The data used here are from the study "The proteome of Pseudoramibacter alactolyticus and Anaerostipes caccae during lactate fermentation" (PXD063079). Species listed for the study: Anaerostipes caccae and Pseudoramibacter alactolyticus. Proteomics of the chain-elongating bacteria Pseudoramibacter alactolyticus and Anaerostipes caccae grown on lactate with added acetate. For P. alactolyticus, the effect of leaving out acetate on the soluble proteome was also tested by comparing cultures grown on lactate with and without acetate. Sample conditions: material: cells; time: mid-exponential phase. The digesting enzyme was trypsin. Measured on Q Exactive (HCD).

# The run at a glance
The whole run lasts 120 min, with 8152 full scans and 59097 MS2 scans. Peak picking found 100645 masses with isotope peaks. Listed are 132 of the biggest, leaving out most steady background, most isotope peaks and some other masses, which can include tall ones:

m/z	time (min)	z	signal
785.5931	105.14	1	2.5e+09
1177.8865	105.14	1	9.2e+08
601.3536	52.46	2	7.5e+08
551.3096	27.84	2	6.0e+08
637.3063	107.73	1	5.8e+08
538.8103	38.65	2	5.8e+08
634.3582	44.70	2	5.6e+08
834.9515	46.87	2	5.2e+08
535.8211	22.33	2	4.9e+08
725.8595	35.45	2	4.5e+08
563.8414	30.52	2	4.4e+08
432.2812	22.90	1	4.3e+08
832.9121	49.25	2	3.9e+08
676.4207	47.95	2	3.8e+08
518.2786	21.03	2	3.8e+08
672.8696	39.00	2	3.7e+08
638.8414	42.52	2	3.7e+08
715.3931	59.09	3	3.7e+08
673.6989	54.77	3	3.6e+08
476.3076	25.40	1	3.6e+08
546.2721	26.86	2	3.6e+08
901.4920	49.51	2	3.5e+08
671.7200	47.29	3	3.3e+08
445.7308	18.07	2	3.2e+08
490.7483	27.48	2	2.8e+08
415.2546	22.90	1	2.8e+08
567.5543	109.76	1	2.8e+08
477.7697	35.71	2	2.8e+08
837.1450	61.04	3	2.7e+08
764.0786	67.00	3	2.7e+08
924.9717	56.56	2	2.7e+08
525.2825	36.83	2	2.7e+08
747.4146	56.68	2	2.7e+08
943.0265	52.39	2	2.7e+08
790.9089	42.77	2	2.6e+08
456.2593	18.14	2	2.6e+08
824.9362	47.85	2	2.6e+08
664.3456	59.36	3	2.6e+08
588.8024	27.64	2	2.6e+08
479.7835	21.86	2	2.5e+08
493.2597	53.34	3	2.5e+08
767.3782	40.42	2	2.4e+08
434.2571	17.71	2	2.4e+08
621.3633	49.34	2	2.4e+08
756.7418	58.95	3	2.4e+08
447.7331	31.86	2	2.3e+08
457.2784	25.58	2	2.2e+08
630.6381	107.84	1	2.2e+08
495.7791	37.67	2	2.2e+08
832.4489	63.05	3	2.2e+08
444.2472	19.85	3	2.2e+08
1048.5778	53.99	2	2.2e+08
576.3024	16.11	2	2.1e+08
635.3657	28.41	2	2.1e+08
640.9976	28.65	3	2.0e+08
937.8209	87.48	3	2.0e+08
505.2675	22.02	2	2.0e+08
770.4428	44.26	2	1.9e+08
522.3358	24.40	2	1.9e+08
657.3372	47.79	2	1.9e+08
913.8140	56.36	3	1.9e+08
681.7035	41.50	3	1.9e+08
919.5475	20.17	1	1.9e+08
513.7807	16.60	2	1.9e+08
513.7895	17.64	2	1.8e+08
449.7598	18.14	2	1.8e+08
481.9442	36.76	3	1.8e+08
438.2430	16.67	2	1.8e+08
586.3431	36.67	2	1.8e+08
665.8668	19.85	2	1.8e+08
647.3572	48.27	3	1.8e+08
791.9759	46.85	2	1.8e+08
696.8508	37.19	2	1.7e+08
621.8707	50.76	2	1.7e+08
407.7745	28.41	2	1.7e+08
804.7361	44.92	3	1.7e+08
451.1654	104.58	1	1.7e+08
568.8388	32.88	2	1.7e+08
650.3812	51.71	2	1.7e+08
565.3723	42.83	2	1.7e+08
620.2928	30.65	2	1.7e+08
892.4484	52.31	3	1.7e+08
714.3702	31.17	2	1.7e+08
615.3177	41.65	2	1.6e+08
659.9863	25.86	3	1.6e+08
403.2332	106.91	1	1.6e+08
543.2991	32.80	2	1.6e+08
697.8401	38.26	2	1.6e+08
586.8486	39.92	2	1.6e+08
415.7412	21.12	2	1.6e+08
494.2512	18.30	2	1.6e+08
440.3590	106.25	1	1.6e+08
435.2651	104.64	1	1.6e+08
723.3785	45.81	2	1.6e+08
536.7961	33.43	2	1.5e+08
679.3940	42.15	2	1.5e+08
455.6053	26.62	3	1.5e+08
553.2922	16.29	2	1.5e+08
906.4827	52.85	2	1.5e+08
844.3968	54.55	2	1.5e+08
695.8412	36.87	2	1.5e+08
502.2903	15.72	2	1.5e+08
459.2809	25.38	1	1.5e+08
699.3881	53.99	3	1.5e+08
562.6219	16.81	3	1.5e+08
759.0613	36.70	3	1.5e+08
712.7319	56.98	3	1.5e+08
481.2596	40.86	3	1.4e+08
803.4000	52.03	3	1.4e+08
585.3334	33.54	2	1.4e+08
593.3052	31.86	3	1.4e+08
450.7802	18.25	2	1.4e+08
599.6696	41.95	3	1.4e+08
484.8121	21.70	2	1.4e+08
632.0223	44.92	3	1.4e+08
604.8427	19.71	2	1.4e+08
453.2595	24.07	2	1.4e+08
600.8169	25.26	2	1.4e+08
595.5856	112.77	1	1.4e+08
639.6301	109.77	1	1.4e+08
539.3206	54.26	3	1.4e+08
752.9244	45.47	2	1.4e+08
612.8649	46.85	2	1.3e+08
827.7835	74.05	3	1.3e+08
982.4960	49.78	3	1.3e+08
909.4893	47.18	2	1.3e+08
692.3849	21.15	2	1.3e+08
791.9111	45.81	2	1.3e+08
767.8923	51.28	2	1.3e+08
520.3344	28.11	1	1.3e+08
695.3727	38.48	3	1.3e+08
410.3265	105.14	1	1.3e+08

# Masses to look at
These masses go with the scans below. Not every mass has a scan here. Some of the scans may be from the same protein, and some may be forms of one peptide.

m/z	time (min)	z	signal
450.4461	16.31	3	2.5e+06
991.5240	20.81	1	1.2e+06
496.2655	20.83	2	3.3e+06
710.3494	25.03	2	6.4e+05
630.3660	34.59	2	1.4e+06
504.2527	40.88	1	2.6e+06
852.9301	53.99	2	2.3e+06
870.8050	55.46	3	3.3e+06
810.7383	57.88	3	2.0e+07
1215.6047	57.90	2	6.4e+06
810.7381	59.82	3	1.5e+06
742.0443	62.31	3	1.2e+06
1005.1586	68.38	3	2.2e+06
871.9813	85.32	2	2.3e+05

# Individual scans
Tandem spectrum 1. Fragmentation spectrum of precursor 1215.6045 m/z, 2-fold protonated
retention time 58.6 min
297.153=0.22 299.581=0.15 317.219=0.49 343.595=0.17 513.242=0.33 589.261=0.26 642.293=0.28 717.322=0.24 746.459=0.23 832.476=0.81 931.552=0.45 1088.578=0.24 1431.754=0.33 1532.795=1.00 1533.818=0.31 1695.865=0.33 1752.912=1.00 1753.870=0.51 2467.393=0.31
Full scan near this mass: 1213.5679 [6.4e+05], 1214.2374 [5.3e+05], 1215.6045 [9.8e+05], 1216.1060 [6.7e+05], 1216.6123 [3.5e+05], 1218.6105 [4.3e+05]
Proposed peptide: AAATESFGYTEEELVSSDIIGIK (good)
From: Glyceraldehyde-3-phosphate dehydrogenase (gap, B0MGD3, Anaerostipes caccae)
Ion assignments:
b4-H2O: 297.153
y3: 317.219
b8-H2O: 717.322
y8: 832.476
y9: 931.552
y13: 1431.754
y14: 1532.795
y15: 1695.865
y16: 1752.912

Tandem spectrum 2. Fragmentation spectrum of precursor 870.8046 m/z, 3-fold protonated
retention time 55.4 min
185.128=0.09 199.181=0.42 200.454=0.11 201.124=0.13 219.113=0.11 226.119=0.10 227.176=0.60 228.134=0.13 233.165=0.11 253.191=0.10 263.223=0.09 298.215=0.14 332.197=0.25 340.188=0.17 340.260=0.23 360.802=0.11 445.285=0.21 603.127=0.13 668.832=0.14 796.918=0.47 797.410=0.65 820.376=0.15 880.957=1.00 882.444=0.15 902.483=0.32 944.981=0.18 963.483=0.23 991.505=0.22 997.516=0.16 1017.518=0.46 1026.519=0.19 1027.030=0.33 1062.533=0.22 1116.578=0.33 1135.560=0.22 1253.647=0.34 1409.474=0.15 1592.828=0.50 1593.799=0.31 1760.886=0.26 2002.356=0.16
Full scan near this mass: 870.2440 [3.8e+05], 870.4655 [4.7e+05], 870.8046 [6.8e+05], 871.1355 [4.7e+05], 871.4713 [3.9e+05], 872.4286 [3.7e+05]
Proposed peptide: ILLFAAGYPAPELHVDSNLIHYR at M+1 (good)
From: Chlorophyll synthesis pathway protein BchC (ANACAC_03434, B0MIH9, Anaerostipes caccae)
Ion assignments:
a2: 199.181
internal FA: 219.113
b2: 227.176
internal NL: 228.134
internal LFA: 332.197
internal PEL: 340.188
b3: 340.260
y13++: 796.918
y15++: 880.957
y7: 902.483
y8: 1017.518
y18++: 1026.519
y9: 1116.578
y20++: 1135.560
y10: 1253.647
y13: 1592.828
y15: 1760.886

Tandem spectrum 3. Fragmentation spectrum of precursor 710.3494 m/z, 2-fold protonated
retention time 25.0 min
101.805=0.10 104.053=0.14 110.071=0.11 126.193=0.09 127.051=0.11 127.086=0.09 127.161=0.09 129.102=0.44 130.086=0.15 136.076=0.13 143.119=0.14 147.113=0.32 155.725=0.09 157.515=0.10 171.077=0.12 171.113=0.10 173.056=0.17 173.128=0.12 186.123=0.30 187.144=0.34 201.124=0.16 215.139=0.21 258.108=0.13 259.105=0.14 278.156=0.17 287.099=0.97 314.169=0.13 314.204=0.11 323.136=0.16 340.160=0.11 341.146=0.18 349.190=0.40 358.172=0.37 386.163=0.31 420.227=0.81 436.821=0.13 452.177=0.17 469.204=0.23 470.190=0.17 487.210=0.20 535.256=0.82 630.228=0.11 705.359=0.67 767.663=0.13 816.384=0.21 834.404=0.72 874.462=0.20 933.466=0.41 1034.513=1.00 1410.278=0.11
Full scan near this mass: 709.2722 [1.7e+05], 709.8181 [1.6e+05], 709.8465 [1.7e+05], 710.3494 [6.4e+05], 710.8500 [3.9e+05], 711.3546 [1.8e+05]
Proposed peptide: GDNVTVEGIN[Deamidated]AAMK (good)
From: Glyceraldehyde-3-phosphate dehydrogenase (gap, B0MGD3, Anaerostipes caccae)
Ion assignments:
imm. M: 104.053
y1-H2O: 129.102
y1-NH3: 130.086
internal GI-CO: 143.119
y1: 147.113
internal GI: 171.113
b2: 173.056
internal VT-CO: 173.128
internal VT: 201.124
internal N[Deamidated]AA: 258.108
a3: 259.105
y2: 278.156
b3: 287.099
y3: 349.190
a4: 358.172
b4: 386.163
y4: 420.227
b5-H2O: 469.204
b5-NH3: 470.190
b5: 487.210
y5: 535.256
y7: 705.359
y8-H2O: 816.384
y8: 834.404
y9: 933.466
y10: 1034.513

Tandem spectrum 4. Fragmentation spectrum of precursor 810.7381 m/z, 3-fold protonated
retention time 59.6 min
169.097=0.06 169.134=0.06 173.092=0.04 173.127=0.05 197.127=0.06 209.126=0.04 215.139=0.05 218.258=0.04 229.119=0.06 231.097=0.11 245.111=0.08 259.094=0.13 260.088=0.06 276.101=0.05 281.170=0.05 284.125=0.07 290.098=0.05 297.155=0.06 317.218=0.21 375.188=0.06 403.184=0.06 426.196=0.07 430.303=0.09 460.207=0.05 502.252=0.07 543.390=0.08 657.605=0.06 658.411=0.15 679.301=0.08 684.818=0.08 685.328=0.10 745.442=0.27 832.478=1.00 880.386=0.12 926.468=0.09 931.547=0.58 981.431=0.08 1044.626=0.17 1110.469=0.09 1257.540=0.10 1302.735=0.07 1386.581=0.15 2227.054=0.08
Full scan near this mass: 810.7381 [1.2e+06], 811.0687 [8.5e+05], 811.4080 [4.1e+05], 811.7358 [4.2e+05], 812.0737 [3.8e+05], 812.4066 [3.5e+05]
The same neutral mass as scan 1, at another charge. The peaks in common include scan 1's y3, y8 and y9.
Proposed peptide: AAATESFGYTEEELVSSDIIGIK (good)
From: Glyceraldehyde-3-phosphate dehydrogenase (gap, B0MGD3, Anaerostipes caccae)
Ion assignments:
internal AT: 173.092
internal DI: 229.119
internal TE: 231.097
internal EE: 259.094
internal SSD: 290.098
b4-H2O: 297.155
y3: 317.218
internal SSDI: 403.184
b5-H2O: 426.196
y4: 430.303
y5: 543.390
y6: 658.411
y7: 745.442
y8: 832.478
b9-H2O: 880.386
y9: 931.547
b10-H2O: 981.431
y10: 1044.626
b11-H2O: 1110.469
b12: 1257.540
y12: 1302.735
b13: 1386.581

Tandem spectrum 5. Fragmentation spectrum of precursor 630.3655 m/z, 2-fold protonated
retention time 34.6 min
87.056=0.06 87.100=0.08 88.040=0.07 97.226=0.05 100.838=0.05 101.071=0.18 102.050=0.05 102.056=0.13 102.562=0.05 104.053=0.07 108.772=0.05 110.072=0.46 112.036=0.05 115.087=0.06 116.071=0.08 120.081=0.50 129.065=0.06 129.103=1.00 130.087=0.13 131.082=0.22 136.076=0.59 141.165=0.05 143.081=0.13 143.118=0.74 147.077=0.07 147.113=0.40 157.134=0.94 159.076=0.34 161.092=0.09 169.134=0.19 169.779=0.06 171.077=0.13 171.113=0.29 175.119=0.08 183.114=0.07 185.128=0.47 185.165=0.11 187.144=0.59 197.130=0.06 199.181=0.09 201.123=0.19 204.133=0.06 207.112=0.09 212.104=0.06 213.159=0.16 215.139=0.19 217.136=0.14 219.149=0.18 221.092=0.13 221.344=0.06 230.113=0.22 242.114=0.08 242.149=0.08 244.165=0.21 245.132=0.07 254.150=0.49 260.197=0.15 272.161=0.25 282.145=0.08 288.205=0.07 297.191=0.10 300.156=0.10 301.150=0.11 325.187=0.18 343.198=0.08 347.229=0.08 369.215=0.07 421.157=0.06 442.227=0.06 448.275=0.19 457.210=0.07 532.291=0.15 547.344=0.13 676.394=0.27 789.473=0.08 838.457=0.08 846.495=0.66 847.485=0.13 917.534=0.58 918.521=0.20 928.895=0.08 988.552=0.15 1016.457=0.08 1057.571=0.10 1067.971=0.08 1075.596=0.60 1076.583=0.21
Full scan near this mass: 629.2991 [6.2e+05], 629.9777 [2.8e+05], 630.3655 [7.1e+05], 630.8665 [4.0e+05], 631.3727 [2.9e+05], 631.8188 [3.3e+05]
Proposed peptide: ALSAAGLEVTSIK (firm)
From: Small ribosomal subunit protein uS11 (rpsK, B0MGW2, Anaerostipes caccae)
Ion assignments:
imm. E: 102.056
y1-H2O: 129.103
y1-NH3: 130.087
y1: 147.113
a2: 157.134
b2: 185.128
internal SAA-H2O: 212.104
internal SAA: 230.113
internal AGL: 242.149
a3: 244.165
b3-H2O: 254.150
y2: 260.197
b3: 272.161
internal GLE-H2O: 282.145
internal GLE: 300.156
b4-H2O: 325.187
b4: 343.198
y3: 347.229
y4: 448.275
y5: 547.344
y6: 676.394
y7: 789.473
y8: 846.495
y9: 917.534
y10: 988.552
y11: 1075.596

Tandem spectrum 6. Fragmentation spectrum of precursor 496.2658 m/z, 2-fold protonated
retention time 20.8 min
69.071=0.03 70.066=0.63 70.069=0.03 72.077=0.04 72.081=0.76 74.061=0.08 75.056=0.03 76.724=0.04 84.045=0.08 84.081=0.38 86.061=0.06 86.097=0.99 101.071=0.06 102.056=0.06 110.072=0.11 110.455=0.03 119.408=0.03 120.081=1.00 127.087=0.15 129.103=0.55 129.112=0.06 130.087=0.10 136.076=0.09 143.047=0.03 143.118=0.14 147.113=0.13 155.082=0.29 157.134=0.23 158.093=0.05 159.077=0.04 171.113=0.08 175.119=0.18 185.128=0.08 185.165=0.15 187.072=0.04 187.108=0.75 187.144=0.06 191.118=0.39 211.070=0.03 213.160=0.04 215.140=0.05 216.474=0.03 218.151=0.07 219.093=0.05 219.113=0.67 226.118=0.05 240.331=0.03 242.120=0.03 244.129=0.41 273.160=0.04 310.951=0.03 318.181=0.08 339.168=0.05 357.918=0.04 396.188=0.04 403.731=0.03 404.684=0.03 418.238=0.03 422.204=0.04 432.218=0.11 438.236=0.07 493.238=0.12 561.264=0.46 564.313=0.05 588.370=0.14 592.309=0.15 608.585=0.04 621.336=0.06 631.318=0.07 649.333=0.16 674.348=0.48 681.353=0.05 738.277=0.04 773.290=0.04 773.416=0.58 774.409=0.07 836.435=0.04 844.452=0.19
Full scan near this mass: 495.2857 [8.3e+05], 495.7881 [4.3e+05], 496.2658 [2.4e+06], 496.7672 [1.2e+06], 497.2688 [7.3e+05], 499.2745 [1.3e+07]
Proposed peptide: FAVIEQER (firm)
From: Chlorophyll synthesis pathway protein BchC (ANACAC_03434, B0MIH9, Anaerostipes caccae)
Ion assignments:
imm. V: 72.081
imm. E-H2O: 84.045
imm. L/I: 86.097
imm. Q: 101.071
imm. E: 102.056
imm. F: 120.081
imm. R: 129.112
internal AV-CO: 143.118
y1-NH3: 158.093
internal AV: 171.113
y1: 175.119
internal VI-CO: 185.165
a2: 191.118
internal VI: 213.160
b2: 219.113
b3: 318.181
y3: 432.218
y4: 561.264
y5: 674.348
y6: 773.416
y7: 844.452

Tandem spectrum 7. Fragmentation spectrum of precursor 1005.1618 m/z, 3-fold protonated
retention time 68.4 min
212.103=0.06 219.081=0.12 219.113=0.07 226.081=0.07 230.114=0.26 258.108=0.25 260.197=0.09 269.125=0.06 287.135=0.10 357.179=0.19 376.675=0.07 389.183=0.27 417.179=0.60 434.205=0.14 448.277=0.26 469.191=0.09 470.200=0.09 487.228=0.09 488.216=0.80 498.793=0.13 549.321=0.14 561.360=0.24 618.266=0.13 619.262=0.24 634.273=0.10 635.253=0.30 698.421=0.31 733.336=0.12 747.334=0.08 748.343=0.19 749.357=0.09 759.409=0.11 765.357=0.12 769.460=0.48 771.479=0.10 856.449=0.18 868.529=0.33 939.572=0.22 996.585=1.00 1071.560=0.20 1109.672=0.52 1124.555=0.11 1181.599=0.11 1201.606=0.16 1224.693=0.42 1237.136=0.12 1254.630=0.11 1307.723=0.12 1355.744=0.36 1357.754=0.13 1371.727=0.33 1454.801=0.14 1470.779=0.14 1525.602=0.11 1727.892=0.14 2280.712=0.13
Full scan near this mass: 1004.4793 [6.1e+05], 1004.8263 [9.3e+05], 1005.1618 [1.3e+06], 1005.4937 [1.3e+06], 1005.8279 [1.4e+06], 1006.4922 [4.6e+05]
Proposed peptide: ARYLTAM[Oxidation]ADDQ[Deamidated]AAYDELTDTLKAAHLK at M+1 (speculative); alternatively ARYLTAM[Oxidation]ADDQAAYDELTDTLKAAHLK at M+2 (speculative)
The extra dalton could be deamidation or an isotope peak.
From: Flavin-dependent thymidylate synthase (thyX, E6MEF2, Pseudoramibacter alactolyticus), if the peptide is right
Ion assignments (top candidate):
y2: 260.197
y9++: 498.793
y10++: 549.321
b11-H2O++: 618.266
y9: 996.585
y13: 1454.801

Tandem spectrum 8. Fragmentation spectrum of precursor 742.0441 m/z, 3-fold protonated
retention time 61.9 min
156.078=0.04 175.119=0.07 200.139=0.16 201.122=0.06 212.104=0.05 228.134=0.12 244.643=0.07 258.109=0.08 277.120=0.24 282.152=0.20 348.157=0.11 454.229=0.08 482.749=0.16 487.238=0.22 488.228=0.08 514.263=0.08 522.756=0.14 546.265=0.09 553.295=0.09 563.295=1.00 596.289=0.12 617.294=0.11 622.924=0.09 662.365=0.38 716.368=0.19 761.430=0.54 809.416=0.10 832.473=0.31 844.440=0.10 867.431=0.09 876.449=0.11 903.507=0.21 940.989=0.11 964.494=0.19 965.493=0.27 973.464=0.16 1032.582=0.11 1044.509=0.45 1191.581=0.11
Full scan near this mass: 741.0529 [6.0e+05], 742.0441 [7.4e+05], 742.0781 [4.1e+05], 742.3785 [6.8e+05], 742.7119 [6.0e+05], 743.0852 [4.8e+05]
Proposed peptide: YPLDQVQEAFEAAVVPGAYR at M+1 (firm)
From: Chlorophyll synthesis pathway protein BchC (ANACAC_03434, B0MIH9, Anaerostipes caccae)
Ion assignments:
y1: 175.119
internal QV-CO: 200.139
internal QV: 228.134
internal QE: 258.109
internal FE: 277.120
y5++: 282.152
internal EAF: 348.157
internal PLDQ: 454.229
y5-NH3: 546.265
y5: 563.295
b5: 617.294
y6: 662.365
b6: 716.368
y7: 761.430
y8: 832.473
y9: 903.507
b8: 973.464
b9: 1044.509
b10: 1191.581

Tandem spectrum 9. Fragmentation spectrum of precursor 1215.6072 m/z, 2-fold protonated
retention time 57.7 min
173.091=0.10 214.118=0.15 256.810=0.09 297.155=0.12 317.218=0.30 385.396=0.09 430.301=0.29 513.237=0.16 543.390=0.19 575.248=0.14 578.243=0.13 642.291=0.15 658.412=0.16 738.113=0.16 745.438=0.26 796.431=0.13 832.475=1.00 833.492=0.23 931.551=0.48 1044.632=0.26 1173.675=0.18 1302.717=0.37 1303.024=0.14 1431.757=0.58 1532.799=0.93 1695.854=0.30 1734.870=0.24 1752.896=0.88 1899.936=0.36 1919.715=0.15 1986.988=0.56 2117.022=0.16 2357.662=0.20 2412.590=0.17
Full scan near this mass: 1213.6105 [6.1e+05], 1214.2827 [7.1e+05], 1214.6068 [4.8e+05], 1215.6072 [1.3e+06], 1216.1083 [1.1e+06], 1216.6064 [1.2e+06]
The same precursor as scan 1. Shared peaks include that scan's y3, y8, y9, y13, y14, y15 and y16.
Proposed peptide: AAATESFGYTEEELVSSDIIGIK (firm)
From: Glyceraldehyde-3-phosphate dehydrogenase (gap, B0MGD3, Anaerostipes caccae)
Ion assignments:
internal AT: 173.091
b3: 214.118
b4-H2O: 297.155
y3: 317.218
y4: 430.301
b6-H2O: 513.237
y5: 543.390
y6: 658.412
y7: 745.438
y8: 832.475
y9: 931.551
y10: 1044.632
y11: 1173.675
y12: 1302.717
y13: 1431.757
y14: 1532.799
y15: 1695.854
y16-H2O: 1734.870
y16: 1752.896
y17: 1899.936
y18: 1986.988

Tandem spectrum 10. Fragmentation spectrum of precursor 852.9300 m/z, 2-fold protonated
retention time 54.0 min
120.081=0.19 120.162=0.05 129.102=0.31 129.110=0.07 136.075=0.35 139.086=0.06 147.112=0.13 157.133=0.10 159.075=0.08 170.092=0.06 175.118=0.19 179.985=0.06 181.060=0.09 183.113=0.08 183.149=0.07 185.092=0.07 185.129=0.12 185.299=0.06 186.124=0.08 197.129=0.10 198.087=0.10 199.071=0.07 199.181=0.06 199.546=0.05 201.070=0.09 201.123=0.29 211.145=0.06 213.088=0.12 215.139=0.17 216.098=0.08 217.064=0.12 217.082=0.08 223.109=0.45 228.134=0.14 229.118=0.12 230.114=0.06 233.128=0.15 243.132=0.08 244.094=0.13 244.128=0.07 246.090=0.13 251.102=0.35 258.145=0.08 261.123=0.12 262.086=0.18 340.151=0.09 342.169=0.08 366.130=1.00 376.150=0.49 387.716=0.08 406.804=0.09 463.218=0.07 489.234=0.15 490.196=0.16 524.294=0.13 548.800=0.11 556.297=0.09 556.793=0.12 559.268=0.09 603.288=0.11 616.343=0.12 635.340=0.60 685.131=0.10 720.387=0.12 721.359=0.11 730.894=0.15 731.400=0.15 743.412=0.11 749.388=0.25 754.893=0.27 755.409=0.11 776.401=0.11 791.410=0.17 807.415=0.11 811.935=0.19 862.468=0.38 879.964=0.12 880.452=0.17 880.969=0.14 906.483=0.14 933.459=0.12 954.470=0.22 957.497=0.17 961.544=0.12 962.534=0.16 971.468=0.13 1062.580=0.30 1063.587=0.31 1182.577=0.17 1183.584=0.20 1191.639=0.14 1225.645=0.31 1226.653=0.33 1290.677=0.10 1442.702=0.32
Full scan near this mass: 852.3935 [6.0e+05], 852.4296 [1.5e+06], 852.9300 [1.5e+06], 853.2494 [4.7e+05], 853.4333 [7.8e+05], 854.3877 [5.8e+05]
Proposed peptide: SYDIYTVLNPDYLK at M+1 (firm)
From: Acetyltransferase, GNAT family (ANACAC_03325, B0MI72, Anaerostipes caccae)
Ion assignments:
y1-H2O: 129.102
imm. Y: 136.075
y1: 147.112
a2: 223.109
b2: 251.102
b3: 366.130
internal PDY: 376.150
internal PDYL: 489.234
internal NPDY: 490.196
y5: 635.340
y6: 749.388
y7: 862.468
y8: 961.544
y9: 1062.580
y9 isotope: 1063.587
y10: 1225.645
y10 isotope: 1226.653

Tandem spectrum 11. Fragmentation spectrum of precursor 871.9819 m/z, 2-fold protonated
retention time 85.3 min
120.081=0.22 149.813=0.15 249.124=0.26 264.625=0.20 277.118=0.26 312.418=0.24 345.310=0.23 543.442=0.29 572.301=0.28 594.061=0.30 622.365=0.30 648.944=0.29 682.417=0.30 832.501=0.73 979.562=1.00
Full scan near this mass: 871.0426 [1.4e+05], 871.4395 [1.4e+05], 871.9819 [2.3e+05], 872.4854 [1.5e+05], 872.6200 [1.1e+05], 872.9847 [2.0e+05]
Proposed peptide: EFLNFIFPIGAFLSK (good)
From: Competence protein A (ANACAC_01302, B0MCL1, Anaerostipes caccae)
Ion assignments:
imm. F: 120.081
a2: 249.124
b2: 277.118
y6: 622.365
y8: 832.501
y9: 979.562

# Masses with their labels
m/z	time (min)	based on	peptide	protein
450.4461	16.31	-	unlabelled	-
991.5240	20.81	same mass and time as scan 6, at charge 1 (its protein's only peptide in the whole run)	FAVIEQER	Chlorophyll synthesis pathway protein BchC (B0MIH9) (rests on one peptide)
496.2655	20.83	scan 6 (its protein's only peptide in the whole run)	FAVIEQER	Chlorophyll synthesis pathway protein BchC (B0MIH9) (rests on one peptide)
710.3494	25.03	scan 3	GDNVTVEGIN[Deamidated]AAMK	gap
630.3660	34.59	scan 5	ALSAAGLEVTSIK	rpsK
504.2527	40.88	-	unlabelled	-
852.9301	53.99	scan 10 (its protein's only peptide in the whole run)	SYDIYTVLNPDYLK at M+1	Acetyltransferase, GNAT family (B0MI72) (rests on one peptide)
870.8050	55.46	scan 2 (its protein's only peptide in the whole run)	ILLFAAGYPAPELHVDSNLIHYR at M+1	Chlorophyll synthesis pathway protein BchC (B0MIH9) (rests on one peptide)
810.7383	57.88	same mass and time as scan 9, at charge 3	AAATESFGYTEEELVSSDIIGIK	gap
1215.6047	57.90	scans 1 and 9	AAATESFGYTEEELVSSDIIGIK	gap
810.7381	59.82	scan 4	AAATESFGYTEEELVSSDIIGIK	gap
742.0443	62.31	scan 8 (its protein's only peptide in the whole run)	YPLDQVQEAFEAAVVPGAYR at M+1	Chlorophyll synthesis pathway protein BchC (B0MIH9) (rests on one peptide)
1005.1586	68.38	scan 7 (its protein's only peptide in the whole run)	ARYLTAM[Oxidation]ADDQ[Deamidated]AAYDELTDTLKAAHLK at M+1 (only a guess)	thyX, if the peptide is right (rests on one peptide)
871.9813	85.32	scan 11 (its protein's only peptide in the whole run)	EFLNFIFPIGAFLSK	Competence protein A (B0MCL1) (rests on one peptide)

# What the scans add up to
- Scans 1, 3, 4 and 9: 2 peptides of Glyceraldehyde-3-phosphate dehydrogenase (gap, B0MGD3, Anaerostipes caccae). These scans cover residues 269-305 of its 354 residues.
- Scans 2, 6 and 8: 3 peptides of Chlorophyll synthesis pathway protein BchC (ANACAC_03434, B0MIH9, Anaerostipes caccae). These scans cover residues 9-16, 267-289 and 326-345 of its 350 residues.